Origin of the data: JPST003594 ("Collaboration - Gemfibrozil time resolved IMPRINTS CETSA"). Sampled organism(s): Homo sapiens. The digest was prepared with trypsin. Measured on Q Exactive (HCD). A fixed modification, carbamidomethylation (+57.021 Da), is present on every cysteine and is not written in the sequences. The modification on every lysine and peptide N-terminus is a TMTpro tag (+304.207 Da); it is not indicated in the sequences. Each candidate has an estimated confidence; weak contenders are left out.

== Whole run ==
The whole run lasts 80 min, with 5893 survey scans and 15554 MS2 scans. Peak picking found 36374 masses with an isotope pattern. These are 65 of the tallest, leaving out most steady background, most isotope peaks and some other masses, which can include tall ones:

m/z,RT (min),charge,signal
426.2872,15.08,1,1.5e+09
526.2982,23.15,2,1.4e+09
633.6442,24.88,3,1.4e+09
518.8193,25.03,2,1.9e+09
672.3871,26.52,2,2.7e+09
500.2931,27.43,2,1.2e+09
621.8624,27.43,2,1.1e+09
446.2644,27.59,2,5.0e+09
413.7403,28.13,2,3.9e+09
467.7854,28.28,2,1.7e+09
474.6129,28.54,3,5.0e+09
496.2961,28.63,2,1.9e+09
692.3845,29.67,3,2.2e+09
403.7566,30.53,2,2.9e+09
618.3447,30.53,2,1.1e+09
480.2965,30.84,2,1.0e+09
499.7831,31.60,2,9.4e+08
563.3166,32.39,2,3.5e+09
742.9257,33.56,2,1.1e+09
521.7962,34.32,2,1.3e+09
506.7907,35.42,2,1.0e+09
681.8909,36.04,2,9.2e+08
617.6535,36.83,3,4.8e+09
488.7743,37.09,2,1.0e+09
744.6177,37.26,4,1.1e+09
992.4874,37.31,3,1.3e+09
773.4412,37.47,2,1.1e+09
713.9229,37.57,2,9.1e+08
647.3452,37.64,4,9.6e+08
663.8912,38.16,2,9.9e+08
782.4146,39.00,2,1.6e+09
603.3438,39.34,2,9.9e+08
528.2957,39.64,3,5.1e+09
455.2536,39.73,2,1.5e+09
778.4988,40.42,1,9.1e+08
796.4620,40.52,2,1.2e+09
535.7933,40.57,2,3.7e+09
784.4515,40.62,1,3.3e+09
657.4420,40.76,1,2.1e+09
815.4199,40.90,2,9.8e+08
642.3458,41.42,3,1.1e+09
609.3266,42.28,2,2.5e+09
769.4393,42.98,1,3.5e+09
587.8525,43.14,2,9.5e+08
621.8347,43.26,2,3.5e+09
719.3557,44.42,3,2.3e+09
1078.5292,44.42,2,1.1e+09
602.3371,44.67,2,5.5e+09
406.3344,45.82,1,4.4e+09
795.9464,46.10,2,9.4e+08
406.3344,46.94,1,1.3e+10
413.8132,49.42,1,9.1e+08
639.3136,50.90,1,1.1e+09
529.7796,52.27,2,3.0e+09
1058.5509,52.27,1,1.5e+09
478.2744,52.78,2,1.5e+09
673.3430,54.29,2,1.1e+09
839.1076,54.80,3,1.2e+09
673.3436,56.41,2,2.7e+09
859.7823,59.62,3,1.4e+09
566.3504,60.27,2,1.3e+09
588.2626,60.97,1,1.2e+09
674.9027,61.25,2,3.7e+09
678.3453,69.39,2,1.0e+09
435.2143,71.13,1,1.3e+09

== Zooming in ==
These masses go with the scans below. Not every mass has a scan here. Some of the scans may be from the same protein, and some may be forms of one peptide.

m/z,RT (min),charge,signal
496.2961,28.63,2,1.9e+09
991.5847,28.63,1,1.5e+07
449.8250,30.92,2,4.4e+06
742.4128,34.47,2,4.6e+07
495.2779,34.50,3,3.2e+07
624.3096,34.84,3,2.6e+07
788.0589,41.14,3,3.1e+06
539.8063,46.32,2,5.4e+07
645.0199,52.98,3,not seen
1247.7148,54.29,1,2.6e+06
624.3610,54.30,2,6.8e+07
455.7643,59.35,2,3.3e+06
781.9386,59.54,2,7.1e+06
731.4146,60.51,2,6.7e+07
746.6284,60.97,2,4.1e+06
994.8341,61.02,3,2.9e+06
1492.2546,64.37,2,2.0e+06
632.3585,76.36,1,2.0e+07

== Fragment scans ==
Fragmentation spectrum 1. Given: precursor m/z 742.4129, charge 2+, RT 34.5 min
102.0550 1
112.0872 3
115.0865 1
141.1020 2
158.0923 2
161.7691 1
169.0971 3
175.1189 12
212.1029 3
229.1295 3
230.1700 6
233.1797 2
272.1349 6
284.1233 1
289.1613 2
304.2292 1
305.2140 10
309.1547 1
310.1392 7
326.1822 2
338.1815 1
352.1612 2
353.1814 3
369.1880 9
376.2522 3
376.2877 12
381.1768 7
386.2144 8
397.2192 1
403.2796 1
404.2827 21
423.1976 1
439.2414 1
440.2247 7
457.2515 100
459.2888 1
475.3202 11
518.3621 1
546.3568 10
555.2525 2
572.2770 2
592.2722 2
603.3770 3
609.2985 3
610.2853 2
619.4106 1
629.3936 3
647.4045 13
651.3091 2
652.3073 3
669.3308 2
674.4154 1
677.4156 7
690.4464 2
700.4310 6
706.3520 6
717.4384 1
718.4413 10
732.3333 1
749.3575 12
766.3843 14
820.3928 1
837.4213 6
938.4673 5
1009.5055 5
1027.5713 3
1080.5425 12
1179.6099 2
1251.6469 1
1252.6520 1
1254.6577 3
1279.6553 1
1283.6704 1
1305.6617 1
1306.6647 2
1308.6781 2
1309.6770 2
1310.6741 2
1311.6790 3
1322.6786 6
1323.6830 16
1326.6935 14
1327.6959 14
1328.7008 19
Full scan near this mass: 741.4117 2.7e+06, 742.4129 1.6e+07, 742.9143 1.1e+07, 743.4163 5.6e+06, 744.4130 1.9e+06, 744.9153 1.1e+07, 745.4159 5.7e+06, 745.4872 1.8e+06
Assignment: VAATAPPDAPNR, 99%
Protein: Vinculin (VCL, P18206)
Assigned peaks:
112.0872  immonium R-NH3
141.1020  internal AP-CO
158.0923  y(1)-NH3
169.0971  internal AP
175.1189  y(1)
212.1029  internal PN
272.1349  y(2)-NH3
284.1233  internal PDA
289.1613  y(2)
305.2140  whole tag
310.1392  internal PPD
369.1880  y(3)-NH3
376.2877  a(1)
381.1768  internal APPD
386.2144  y(3)
404.2827  b(1)
439.2414  y(4)-H2O
440.2247  y(4)-NH3
457.2515  y(4)
475.3202  b(2)
518.3621  a(3)
546.3568  b(3)
555.2525  y(5)-NH3
572.2770  y(5)
592.2722  internal PPDAPN
619.4106  a(4)
629.3936  b(4)-H2O
647.4045  b(4)
652.3073  y(6)-NH3
669.3308  y(6)
690.4464  a(5)
700.4310  b(5)-H2O
718.4413  b(5)
749.3575  y(7)-NH3
766.3843  y(7)
820.3928  y(8)-NH3
837.4213  y(8)
938.4673  y(9)
1009.5055  y(10)
1027.5713  b(8)
1080.5425  y(11)

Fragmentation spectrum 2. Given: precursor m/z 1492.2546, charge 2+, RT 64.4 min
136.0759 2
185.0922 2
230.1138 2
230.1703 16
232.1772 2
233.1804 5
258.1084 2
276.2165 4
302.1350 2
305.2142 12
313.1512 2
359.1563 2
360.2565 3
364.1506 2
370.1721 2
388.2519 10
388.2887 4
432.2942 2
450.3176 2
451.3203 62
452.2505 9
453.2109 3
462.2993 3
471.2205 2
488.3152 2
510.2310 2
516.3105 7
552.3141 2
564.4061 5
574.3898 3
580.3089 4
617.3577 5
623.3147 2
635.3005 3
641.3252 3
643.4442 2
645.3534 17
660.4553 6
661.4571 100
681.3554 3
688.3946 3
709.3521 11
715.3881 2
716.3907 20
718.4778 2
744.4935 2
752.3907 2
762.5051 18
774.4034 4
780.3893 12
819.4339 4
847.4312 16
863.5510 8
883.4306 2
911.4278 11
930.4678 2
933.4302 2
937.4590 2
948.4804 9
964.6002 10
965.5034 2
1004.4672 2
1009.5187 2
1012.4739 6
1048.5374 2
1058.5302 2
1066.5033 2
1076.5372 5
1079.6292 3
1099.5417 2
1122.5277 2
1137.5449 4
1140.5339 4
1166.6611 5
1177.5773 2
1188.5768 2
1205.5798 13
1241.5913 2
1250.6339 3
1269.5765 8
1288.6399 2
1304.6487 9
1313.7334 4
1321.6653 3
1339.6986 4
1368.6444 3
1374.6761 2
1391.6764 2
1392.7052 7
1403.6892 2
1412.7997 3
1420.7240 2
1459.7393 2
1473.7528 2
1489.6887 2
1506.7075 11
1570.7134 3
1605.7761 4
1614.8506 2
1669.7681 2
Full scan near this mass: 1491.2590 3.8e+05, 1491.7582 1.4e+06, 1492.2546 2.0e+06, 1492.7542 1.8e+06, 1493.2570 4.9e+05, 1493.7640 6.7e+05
Assignment: M(ox)QEAMTQEVSDVFSDTTTPIK picked at isotope +1, 99%
Protein: Vinculin (VCL, P18206)
Assigned peaks:
230.1138  internal TQ
258.1084  internal QE
302.1350  internal VSD
305.2142  whole tag
359.1563  internal TQE
451.3203  y(1)
452.2505  b(1)
516.3105  b(2)-CH4SO
552.3141  a(2)
564.4061  y(2)
580.3089  b(2)
643.4442  y(3)-H2O
645.3534  b(3)-CH4SO
661.4571  y(3)
681.3554  a(3)
709.3521  b(3)
716.3907  b(4)-CH4SO
744.4935  y(4)-H2O
752.3907  a(4)
762.5051  y(4)
780.3893  b(4)
847.4312  b(5)-CH4SO
863.5510  y(5)
883.4306  a(5)
911.4278  b(5)
948.4804  b(6)-CH4SO
964.6002  y(6)
1012.4739  b(6)
1076.5372  b(7)-CH4SO
1079.6292  y(7)
1122.5277  b(7)-H2O
1140.5339  b(7)
1166.6611  y(8)
1205.5798  b(8)-CH4SO
1241.5913  a(8)
1269.5765  b(8)
1304.6487  b(9)-CH4SO
1313.7334  y(9)
1368.6444  b(9)
1391.6764  b(10)-CH4SO
1412.7997  y(10)
1506.7075  b(11)-CH4SO
1570.7134  b(11)
1605.7761  b(12)-CH4SO
1614.8506  y(12)
1669.7681  b(12)

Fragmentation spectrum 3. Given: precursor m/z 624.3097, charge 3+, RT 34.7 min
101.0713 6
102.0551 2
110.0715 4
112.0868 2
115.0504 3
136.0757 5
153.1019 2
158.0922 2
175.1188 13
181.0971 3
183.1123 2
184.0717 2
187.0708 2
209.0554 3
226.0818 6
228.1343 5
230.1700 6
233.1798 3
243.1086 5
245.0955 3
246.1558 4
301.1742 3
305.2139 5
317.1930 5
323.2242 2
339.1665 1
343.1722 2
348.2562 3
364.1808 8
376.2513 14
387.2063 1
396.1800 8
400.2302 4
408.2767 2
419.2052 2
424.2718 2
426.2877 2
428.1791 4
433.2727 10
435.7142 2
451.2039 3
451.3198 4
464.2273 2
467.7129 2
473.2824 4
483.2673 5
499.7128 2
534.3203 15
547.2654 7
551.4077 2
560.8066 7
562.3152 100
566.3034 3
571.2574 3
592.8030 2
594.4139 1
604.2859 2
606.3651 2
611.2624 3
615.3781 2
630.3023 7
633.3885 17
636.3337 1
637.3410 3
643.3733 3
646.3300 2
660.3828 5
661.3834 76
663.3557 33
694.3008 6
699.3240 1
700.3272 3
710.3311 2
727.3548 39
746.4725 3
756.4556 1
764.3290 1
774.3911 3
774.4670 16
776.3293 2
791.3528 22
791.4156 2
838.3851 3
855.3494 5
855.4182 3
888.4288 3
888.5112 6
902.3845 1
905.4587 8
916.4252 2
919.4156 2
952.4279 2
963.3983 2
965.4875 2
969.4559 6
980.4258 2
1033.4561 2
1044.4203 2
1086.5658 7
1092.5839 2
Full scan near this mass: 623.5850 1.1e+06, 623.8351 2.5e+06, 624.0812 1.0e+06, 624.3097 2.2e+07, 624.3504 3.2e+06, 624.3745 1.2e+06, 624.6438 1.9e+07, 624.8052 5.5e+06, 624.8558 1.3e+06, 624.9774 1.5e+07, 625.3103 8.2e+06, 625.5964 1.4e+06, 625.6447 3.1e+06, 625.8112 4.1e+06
Assignment: AGEVINQPM(ox)MM(diox)AAR, 40%; or AGEVINQPM(ox)M(diox)MAAR, 35%; or AGEVINQPMM(diox)M(ox)AAR, 15%
Protein: Vinculin (VCL, P18206)
Assigned peaks (first sequence):
101.0713  immonium Q
102.0551  immonium E
112.0868  immonium R-NH3
158.0922  y(1)-NH3
175.1188  y(1)
187.0708  internal GE
228.1343  internal IN
243.1086  internal NQ
245.0955  internal PM(ox)
246.1558  y(2)
305.2139  whole tag
317.1930  y(3)
348.2562  a(1)
376.2513  b(1)
396.1800  y(7)-CH4SO++
428.1791  y(7)++
433.2727  b(2)
534.3203  a(3)
562.3152  b(3)
611.2624  y(5)
633.3885  a(4)
643.3733  b(4)-H2O
661.3834  b(4)
694.3008  y(6)-CH4SO
746.4725  a(5)
756.4556  b(5)-H2O
774.4670  b(5)
791.3528  y(7)-CH4SO
855.3494  y(7)
888.5112  b(6)
919.4156  y(8)-CH4SO
1033.4561  y(9)-CH4SO

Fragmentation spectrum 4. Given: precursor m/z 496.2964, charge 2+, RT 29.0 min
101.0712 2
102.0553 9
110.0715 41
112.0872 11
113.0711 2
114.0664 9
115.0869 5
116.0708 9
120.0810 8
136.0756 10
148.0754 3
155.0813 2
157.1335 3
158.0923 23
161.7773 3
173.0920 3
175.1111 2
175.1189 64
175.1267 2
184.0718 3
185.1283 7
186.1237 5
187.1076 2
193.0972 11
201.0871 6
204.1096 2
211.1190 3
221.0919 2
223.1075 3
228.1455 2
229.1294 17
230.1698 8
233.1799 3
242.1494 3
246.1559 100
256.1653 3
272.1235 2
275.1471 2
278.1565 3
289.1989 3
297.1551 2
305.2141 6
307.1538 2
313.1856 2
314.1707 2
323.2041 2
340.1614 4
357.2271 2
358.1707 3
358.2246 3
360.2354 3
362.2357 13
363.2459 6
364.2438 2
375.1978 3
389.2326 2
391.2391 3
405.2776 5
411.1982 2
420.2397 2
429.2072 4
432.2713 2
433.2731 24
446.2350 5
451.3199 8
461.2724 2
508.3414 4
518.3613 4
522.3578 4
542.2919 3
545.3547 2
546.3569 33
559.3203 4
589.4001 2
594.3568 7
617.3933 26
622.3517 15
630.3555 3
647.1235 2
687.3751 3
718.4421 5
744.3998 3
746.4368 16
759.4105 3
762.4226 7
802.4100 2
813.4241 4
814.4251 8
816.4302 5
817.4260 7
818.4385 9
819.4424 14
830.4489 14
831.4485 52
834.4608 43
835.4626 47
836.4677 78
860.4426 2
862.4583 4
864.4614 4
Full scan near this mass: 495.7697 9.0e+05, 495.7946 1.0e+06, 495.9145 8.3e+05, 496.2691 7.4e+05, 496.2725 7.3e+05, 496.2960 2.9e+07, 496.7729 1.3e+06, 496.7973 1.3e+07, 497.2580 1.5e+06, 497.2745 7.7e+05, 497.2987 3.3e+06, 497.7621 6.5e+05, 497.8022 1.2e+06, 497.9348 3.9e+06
Assignment: GALAEAR, 99%
Protein: Vinculin (VCL, P18206)
Assigned peaks:
102.0553  immonium E
112.0872  immonium R-NH3
158.0923  y(1)-NH3
175.1189  y(1)
228.1455  y(2)-H2O
229.1294  y(2)-NH3
246.1559  y(2)
256.1653  internal ALA
272.1235  internal AEA
305.2141  whole tag
314.1707  internal LAE
358.1707  y(3)-NH3
362.2357  b(1)
375.1978  y(3)
405.2776  a(2)
429.2072  y(4)-NH3
433.2731  b(2)
446.2350  y(4)
518.3613  a(3)
542.2919  y(5)-NH3
546.3569  b(3)
559.3203  y(5)
589.4001  a(4)
617.3933  b(4)
630.3555  y(6)
718.4421  a(5)
746.4368  b(5)

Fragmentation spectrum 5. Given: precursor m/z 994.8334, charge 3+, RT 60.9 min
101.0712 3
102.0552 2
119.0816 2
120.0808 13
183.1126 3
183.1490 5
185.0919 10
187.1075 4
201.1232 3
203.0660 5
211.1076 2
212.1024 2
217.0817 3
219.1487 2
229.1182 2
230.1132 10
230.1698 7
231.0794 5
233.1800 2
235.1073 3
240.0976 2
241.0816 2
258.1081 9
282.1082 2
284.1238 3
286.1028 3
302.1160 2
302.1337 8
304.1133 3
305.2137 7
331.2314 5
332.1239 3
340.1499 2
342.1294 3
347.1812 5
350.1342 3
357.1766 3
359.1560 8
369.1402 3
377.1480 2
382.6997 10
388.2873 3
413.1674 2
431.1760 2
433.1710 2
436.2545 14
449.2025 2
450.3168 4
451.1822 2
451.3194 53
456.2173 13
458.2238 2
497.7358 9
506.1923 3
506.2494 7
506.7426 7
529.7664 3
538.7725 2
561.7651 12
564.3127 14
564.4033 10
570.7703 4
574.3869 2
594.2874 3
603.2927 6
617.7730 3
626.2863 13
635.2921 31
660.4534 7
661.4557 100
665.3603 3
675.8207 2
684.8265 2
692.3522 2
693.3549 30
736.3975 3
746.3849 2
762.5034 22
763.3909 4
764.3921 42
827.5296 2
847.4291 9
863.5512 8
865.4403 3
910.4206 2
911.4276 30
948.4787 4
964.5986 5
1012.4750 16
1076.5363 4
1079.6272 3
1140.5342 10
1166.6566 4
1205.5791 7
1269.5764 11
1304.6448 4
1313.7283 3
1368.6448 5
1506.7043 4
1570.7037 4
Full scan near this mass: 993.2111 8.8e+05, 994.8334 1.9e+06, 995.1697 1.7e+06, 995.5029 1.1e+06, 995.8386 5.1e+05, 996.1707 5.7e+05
Assignment: MQEAM(ox)TQEVSDVFSDTTTPIK, 99%
Protein: Vinculin (VCL, P18206)
Assigned peaks:
101.0712  immonium Q
102.0552  immonium E
120.0808  immonium F
187.1075  internal VS
201.1232  internal EV-CO
203.0660  internal SD
211.1076  internal EV-H2O
212.1024  internal TQ-H2O
217.0817  internal DT
229.1182  internal EV
230.1132  internal TQ
235.1073  internal FS
240.0976  internal QE-H2O
258.1081  internal QE
284.1238  internal VSD-H2O
286.1028  internal SDT-H2O
302.1337  internal VSD
304.1133  internal SDT
305.2137  whole tag
331.2314  y(3)++
332.1239  internal FSD-H2O
350.1342  internal FSD
357.1766  internal QEV
359.1560  internal TQE
377.1480  internal M(ox)TQ
431.1760  internal EVSD
436.2545  b(1)
449.2025  internal SDVF
451.1822  internal FSDT
451.3194  y(1)
458.2238  internal TQEV
506.1923  internal M(ox)TQE
564.3127  b(2)
564.4033  y(2)
661.4557  y(3)
665.3603  a(3)
693.3549  b(3)
736.3975  a(4)
746.3849  b(4)-H2O
762.5034  y(4)
764.3921  b(4)
847.4291  b(5)-CH4SO
863.5512  y(5)
911.4276  b(5)
948.4787  b(6)-CH4SO
964.5986  y(6)
1012.4750  b(6)
1076.5363  b(7)-CH4SO
1079.6272  y(7)
1140.5342  b(7)
1166.6566  y(8)
1205.5791  b(8)-CH4SO
1269.5764  b(8)
1304.6448  b(9)-CH4SO
1313.7283  y(9)
1368.6448  b(9)
1506.7043  b(11)-CH4SO
1570.7037  b(11)

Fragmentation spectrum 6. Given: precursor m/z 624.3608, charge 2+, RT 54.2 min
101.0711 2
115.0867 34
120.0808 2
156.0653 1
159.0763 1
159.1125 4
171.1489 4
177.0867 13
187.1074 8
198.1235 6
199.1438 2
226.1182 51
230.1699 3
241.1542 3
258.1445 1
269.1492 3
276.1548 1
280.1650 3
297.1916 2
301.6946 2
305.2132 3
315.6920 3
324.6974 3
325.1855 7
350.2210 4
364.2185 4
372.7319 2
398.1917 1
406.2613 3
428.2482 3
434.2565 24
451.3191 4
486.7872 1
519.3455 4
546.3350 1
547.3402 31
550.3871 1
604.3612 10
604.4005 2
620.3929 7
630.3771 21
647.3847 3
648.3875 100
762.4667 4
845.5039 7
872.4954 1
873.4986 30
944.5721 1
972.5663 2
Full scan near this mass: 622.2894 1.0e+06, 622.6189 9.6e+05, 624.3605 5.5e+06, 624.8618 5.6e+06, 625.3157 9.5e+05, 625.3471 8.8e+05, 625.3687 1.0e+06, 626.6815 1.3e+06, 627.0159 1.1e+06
Assignment: ELTPQVVSA, 99%
Protein: Vinculin (VCL, P18206)
Assigned peaks:
101.0711  immonium Q
159.0763  y(2)-H2O
159.1125  internal VS-CO
171.1489  internal VV-CO
177.0867  y(2)
187.1074  internal VS
198.1235  internal PQ-CO
199.1438  internal VV
226.1182  internal PQ
258.1445  y(3)-H2O
276.1548  y(3)
305.2132  whole tag
325.1855  internal PQV
406.2613  a(1)
434.2565  b(1)
519.3455  a(2)
547.3402  b(2)
620.3929  a(3)
630.3771  b(3)-H2O
648.3875  b(3)
845.5039  a(5)
873.4986  b(5)
944.5721  a(6)
972.5663  b(6)

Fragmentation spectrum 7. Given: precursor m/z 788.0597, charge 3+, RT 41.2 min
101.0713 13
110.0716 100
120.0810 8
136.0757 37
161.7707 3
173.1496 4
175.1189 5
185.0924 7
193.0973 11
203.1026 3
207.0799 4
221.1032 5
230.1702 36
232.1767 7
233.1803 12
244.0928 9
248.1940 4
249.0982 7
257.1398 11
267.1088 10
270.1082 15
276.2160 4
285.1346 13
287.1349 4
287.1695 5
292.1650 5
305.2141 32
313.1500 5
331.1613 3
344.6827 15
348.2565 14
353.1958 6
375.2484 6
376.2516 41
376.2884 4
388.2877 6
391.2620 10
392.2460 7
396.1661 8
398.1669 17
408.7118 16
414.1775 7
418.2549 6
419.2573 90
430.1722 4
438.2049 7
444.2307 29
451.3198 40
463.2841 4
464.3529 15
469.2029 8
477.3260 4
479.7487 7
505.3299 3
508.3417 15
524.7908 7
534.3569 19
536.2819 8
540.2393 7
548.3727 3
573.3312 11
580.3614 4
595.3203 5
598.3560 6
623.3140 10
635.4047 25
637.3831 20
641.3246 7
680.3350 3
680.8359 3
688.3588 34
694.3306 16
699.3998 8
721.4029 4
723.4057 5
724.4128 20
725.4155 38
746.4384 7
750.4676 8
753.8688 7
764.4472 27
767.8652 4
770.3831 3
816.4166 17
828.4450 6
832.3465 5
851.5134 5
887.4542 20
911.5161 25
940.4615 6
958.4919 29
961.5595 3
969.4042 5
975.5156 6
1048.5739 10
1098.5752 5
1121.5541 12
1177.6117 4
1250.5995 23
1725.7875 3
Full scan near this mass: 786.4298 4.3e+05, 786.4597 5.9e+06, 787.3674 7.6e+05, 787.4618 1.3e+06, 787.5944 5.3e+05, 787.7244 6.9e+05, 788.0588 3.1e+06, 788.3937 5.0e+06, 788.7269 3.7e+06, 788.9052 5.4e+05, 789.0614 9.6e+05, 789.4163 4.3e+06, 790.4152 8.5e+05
Assignment: NPGN(deam)QAAYEHFETM(ox)K, 99%
Protein: Vinculin (VCL, P18206)
Assigned peaks:
101.0713  immonium Q
110.0716  immonium H
120.0810  immonium F
136.0757  immonium Y
270.1082  internal PGN(deam)
305.2141  whole tag
391.2620  a(1)
396.1661  internal EHF-H2O
398.1669  internal PGN(deam)Q
414.1775  internal EHF
419.2573  b(1)
430.1722  internal YEH
451.3198  y(1)
469.2029  internal PGN(deam)QA
479.7487  y(5)-NH3++
534.3569  y(2)-CH4SO
540.2393  internal PGN(deam)QAA
573.3312  b(3)
598.3560  y(2)
635.4047  y(3)-CH4SO
688.3588  b(4)
694.3306  b(10)++
699.3998  y(3)
764.4472  y(4)-CH4SO
767.8652  b(11)++
816.4166  b(5)
828.4450  y(4)
887.4542  b(6)
911.5161  y(5)-CH4SO
958.4919  b(7)
975.5156  y(5)
1048.5739  y(6)-CH4SO
1121.5541  b(8)
1177.6117  y(7)-CH4SO
1250.5995  b(9)

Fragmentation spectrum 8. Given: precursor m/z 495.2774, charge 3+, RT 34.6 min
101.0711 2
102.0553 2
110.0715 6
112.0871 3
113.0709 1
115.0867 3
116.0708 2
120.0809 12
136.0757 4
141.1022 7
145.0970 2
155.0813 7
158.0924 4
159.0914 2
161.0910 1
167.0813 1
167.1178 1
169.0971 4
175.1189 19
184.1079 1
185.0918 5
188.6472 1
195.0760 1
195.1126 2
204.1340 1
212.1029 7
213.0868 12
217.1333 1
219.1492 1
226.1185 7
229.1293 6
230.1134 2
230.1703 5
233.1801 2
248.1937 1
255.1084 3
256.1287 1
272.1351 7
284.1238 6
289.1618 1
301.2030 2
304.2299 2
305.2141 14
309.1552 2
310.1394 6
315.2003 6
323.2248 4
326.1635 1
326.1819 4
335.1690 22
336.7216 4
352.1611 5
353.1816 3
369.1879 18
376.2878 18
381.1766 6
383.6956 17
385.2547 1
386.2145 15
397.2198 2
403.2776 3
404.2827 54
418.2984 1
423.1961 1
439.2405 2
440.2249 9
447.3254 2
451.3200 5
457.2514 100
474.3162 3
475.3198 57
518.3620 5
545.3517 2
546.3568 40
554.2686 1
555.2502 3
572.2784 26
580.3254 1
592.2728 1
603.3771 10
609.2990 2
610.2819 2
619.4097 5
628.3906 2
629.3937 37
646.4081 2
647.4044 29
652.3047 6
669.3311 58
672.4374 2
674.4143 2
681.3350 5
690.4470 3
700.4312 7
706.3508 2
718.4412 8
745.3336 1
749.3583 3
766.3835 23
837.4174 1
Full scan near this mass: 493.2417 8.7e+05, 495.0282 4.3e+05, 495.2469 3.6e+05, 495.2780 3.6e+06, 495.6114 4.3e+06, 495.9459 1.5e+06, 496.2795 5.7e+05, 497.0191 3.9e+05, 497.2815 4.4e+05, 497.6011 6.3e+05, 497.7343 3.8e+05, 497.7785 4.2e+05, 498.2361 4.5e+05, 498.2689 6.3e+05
The same neutral mass as scan 1, in a different charge state and at about the same time. Recurring here: that scan's y(1), y(2), y(3), y(4), y(5), y(6), y(7) and y(8).
Assignment: VAATAPPDAPNR, 99%
Protein: Vinculin (VCL, P18206)
Assigned peaks:
112.0871  immonium R-NH3
141.1022  internal AP-CO
158.0924  y(1)-NH3
167.1178  internal PP-CO
169.0971  internal AP
175.1189  y(1)
184.1079  internal PN-CO
185.0918  internal PD-CO
195.1126  internal PP
212.1029  internal PN
213.0868  internal PD
229.1293  y(4)++
272.1351  y(2)-NH3
284.1238  internal PDA
289.1618  y(2)
305.2141  whole tag
310.1394  internal PPD
326.1635  y(6)-H2O++
335.1690  y(6)++
369.1879  y(3)-NH3
376.2878  a(1)
381.1766  internal APPD
383.6956  y(7)++
386.2145  y(3)
404.2827  b(1)
439.2405  y(4)-H2O
440.2249  y(4)-NH3
447.3254  a(2)
457.2514  y(4)
475.3198  b(2)
518.3620  a(3)
546.3568  b(3)
554.2686  y(5)-H2O
555.2502  y(5)-NH3
572.2784  y(5)
592.2728  internal PPDAPN
619.4097  a(4)
629.3937  b(4)-H2O
647.4044  b(4)
652.3047  y(6)-NH3
669.3311  y(6)
690.4470  a(5)
700.4312  b(5)-H2O
718.4412  b(5)
749.3583  y(7)-NH3
766.3835  y(7)
837.4174  y(8)

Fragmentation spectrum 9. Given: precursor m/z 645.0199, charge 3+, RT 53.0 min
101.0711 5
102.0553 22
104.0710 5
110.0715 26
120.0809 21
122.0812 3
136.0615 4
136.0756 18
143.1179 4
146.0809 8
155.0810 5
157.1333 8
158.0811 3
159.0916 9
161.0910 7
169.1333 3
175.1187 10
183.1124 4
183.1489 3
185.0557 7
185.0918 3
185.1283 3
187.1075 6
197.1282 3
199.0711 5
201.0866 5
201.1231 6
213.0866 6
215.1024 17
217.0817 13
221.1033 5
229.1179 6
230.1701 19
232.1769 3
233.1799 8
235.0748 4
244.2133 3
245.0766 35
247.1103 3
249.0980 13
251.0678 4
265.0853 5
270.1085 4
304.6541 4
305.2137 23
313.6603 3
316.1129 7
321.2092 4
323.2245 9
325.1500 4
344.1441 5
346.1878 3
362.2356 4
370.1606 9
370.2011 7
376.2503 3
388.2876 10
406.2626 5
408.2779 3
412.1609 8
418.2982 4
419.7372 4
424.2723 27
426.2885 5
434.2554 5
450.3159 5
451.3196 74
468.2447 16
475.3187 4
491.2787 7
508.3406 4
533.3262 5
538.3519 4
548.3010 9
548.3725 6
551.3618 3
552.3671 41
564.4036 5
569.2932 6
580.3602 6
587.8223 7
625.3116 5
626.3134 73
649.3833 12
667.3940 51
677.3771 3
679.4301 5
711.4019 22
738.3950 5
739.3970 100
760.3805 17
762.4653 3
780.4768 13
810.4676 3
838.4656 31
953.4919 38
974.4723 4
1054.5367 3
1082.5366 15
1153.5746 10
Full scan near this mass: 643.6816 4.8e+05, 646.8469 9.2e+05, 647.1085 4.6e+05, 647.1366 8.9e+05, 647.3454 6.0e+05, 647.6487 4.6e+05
Assignment: M(diox)TGLVDEAIDTK, 90%
Protein: Vinculin (VCL, P18206)
Assigned peaks:
102.0553  immonium E
157.1333  internal AI-CO
185.1283  internal AI
187.1075  internal VD-CO
199.0711  internal DT-H2O
201.0866  internal EA
201.1231  internal ID-CO
215.1024  internal VD
217.0817  internal DT
229.1179  internal ID
245.0766  internal DE
305.2137  whole tag
316.1129  internal DEA
344.1441  internal VDE
451.3196  y(1)
468.2447  b(1)
548.3010  y(7)++
552.3671  y(2)
569.2932  b(2)
626.3134  b(3)
649.3833  y(3)-H2O
667.3940  y(3)
711.4019  a(4)
739.3970  b(4)
762.4653  y(4)-H2O
780.4768  y(4)
810.4676  a(5)
838.4656  b(5)
953.4919  b(6)
1054.5367  a(7)
1082.5366  b(7)
1153.5746  b(8)

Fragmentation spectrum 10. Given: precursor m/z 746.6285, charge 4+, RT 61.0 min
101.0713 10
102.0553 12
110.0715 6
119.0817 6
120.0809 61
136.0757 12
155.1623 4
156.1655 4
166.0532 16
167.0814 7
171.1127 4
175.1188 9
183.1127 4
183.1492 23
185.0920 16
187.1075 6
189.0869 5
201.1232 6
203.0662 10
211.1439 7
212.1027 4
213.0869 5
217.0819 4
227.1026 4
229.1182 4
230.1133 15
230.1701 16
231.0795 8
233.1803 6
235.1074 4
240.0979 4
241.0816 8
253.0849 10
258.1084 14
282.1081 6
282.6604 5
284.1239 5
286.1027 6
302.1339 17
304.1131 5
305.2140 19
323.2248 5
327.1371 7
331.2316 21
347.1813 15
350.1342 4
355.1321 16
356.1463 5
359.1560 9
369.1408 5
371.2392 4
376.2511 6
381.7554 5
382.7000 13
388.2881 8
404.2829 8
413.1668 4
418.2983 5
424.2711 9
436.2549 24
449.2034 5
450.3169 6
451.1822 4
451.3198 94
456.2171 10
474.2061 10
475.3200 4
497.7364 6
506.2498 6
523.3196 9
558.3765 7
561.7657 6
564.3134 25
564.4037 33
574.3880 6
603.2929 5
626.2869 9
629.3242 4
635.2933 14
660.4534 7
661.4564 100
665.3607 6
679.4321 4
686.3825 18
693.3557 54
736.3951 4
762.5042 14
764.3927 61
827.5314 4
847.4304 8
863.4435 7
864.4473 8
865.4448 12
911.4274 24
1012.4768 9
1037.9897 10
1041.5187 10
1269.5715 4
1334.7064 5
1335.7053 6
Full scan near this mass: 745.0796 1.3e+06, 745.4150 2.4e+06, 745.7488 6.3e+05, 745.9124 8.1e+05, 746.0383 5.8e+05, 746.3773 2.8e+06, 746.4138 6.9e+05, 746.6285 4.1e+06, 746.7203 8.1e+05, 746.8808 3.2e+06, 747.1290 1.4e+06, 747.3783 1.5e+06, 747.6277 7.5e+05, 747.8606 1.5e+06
Assignment: MQEAM(ox)TQEVSDVFSDTTTPIK picked at isotope +1, 99%
Protein: Vinculin (VCL, P18206)
Assigned peaks:
101.0713  immonium Q
102.0553  immonium E
120.0809  immonium F
183.1492  internal PI-CO
187.1075  internal VS
189.0869  internal DT-CO
201.1232  internal EV-CO
203.0662  internal SD
211.1439  internal PI
212.1027  internal TQ-H2O
217.0819  internal DT
229.1182  internal EV
230.1133  internal TQ
235.1074  internal FS
240.0979  internal QE-H2O
258.1084  internal QE
284.1239  internal VSD-H2O
286.1027  internal SDT-H2O
302.1339  internal VSD
304.1131  internal SDT
305.2140  whole tag
331.2316  y(3)++
350.1342  internal FSD
359.1560  internal TQE
381.7554  y(4)++
436.2549  b(1)
449.2034  internal SDVF
451.1822  internal FSDT
451.3198  y(1)
564.3134  b(2)
564.4037  y(2)
661.4564  y(3)
665.3607  a(3)
693.3557  b(3)
736.3951  a(4)
762.5042  y(4)
764.3927  b(4)
847.4304  b(5)-CH4SO
911.4274  b(5)
1012.4768  b(6)
1269.5715  b(8)

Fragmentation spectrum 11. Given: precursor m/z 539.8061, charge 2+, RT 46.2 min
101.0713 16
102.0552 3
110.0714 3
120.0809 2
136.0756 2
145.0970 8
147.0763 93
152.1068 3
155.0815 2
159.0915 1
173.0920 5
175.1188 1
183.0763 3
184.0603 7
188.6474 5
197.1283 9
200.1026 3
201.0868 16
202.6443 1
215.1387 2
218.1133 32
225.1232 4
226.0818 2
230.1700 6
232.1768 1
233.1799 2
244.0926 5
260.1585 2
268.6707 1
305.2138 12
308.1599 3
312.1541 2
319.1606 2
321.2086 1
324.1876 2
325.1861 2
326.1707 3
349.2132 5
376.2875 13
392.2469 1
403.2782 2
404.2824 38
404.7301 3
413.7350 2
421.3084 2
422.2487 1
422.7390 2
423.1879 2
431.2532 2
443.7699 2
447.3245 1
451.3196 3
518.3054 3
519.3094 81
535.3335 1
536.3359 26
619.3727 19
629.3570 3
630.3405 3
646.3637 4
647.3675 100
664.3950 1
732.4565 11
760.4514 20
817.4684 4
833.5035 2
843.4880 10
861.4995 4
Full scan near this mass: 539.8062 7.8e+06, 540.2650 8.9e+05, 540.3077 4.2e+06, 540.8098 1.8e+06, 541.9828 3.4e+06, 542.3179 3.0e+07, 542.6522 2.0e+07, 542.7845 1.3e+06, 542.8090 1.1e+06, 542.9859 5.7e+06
Assignment: VDQLTAQ, 99%
Protein: Vinculin (VCL, P18206)
Assigned peaks:
101.0713  immonium Q
145.0970  internal TA-CO
147.0763  y(1)
155.0815  internal TA-H2O
173.0920  internal TA
197.1283  internal LT-H2O
200.1026  y(2)-H2O
201.0868  y(2)-NH3
215.1387  internal LT
218.1133  y(2)
244.0926  internal DQ
305.2138  whole tag
319.1606  y(3)
376.2875  a(1)
404.2824  b(1)
519.3094  b(2)
619.3727  a(3)
629.3570  b(3)-H2O
630.3405  b(3)-NH3
647.3675  b(3)
732.4565  a(4)
760.4514  b(4)
833.5035  a(5)
843.4880  b(5)-H2O
861.4995  b(5)

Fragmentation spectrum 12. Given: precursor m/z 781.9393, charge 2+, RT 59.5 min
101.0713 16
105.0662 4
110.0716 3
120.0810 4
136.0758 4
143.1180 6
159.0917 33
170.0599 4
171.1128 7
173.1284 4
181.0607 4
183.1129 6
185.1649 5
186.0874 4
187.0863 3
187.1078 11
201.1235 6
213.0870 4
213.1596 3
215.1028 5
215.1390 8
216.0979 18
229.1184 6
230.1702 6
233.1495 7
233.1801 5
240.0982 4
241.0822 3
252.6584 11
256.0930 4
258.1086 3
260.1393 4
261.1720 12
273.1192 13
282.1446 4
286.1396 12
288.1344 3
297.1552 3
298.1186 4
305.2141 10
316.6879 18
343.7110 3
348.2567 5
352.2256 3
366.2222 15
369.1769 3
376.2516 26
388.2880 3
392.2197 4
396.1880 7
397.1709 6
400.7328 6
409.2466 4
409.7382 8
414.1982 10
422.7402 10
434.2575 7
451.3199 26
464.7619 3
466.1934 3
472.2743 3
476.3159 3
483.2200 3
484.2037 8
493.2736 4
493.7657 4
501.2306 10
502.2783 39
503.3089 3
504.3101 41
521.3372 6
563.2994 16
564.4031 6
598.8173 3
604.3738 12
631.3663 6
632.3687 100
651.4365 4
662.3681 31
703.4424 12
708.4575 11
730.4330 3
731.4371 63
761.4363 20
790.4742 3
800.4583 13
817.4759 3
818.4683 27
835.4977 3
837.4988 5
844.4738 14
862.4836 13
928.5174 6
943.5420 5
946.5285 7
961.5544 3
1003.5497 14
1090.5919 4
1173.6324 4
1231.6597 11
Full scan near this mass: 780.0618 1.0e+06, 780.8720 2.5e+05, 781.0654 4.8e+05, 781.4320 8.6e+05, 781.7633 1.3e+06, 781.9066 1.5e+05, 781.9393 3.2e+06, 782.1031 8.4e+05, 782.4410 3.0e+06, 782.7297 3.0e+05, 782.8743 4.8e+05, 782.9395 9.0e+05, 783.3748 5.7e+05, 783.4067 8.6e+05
Assignment: AQQVSQGLDVLT, 99%
Protein: Vinculin (VCL, P18206)
Assigned peaks:
101.0713  immonium Q
215.1390  y(2)-H2O
233.1495  y(2)
273.1192  internal SQG
286.1396  internal GLD
305.2141  whole tag
348.2567  a(1)
376.2516  b(1)
414.1982  internal QGLD
476.3159  a(2)
504.3101  b(2)
604.3738  a(3)
632.3687  b(3)
703.4424  a(4)
731.4371  b(4)
790.4742  a(5)
800.4583  b(5)-H2O
818.4683  b(5)
928.5174  b(6)-H2O
946.5285  b(6)
1003.5497  b(7)
1231.6597  b(9)

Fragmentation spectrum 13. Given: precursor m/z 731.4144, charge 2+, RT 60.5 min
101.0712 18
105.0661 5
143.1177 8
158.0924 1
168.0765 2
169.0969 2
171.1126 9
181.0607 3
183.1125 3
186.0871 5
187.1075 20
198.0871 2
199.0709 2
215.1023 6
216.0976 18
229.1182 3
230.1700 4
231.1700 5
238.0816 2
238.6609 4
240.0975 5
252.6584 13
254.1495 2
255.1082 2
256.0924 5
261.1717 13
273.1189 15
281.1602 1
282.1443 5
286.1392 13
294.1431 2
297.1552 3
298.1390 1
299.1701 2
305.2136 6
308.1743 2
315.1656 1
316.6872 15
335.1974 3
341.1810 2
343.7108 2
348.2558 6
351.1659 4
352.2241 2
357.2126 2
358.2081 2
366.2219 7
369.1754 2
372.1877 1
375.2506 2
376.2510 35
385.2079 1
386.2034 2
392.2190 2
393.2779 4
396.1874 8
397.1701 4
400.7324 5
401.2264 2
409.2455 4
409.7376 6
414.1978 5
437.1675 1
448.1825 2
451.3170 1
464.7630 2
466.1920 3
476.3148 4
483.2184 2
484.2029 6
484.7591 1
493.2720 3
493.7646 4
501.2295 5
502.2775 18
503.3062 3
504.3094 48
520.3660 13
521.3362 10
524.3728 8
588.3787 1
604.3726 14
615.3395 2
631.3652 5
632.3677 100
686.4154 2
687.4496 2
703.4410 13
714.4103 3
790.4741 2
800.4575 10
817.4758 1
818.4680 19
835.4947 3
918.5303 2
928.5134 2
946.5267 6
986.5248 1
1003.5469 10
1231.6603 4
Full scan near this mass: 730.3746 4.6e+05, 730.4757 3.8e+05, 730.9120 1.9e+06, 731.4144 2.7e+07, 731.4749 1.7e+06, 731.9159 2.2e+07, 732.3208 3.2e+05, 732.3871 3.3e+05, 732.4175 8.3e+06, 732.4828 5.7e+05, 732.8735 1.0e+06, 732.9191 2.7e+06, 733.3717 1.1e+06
Against scan 12, this peptide measures about 101.05 Da lighter. The peaks in common include scan 12's b(1), b(2), b(3), b(5), b(6), b(7) and b(9).
Assignment: AQQVSQGLDVL, 99%
Protein: Vinculin (VCL, P18206)
Assigned peaks:
101.0712  immonium Q
231.1700  y(2)
255.1082  internal SQG-H2O
273.1189  internal SQG
286.1392  internal GLD
297.1552  internal QVS-H2O
299.1701  internal QGL
305.2136  whole tag
315.1656  internal QVS
348.2558  a(1)
372.1877  internal VSQG
376.2510  b(1)
385.2079  internal GLDV
386.2034  internal SQGL
414.1978  internal QGLD
476.3148  a(2)
504.3094  b(2)
604.3726  a(3)
615.3395  b(3)-NH3
632.3677  b(3)
714.4103  b(4)-NH3
790.4741  a(5)
800.4575  b(5)-H2O
818.4680  b(5)
918.5303  a(6)
928.5134  b(6)-H2O
946.5267  b(6)
986.5248  b(7)-NH3
1003.5469  b(7)
1231.6603  b(9)

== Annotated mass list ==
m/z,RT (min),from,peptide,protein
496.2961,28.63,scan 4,GALAEAR,VCL
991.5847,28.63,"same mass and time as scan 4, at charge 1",GALAEAR,VCL
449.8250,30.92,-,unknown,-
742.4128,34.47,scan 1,VAATAPPDAPNR,VCL
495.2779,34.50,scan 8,VAATAPPDAPNR,VCL
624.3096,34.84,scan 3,AGEVINQPM(ox)MM(diox)AAR (site uncertain),VCL
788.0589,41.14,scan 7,NPGN(deam)QAAYEHFETM(ox)K,VCL
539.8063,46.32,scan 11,VDQLTAQ,VCL
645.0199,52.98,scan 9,M(diox)TGLVDEAIDTK,VCL
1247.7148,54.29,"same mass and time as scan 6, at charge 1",ELTPQVVSA,VCL
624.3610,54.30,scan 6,ELTPQVVSA,VCL
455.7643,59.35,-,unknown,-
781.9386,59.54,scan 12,AQQVSQGLDVLT,VCL
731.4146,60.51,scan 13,AQQVSQGLDVL,VCL
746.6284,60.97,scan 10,MQEAM(ox)TQEVSDVFSDTTTPIK picked at isotope +1,VCL
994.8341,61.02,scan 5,MQEAM(ox)TQEVSDVFSDTTTPIK,VCL
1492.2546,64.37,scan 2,M(ox)QEAMTQEVSDVFSDTTTPIK picked at isotope +1,VCL
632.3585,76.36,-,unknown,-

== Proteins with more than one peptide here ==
- Scans 1, 2, 3, 4, 5, 6, 7, 8, 9, 10, 11, 12 and 13: 10 peptides of Vinculin (VCL, P18206). These scans cover residues 353-364, 410-416, 548-554, 587-607, 611-622, 670-678, 685-699, 709-720 and 890-903 of its 1134 residues.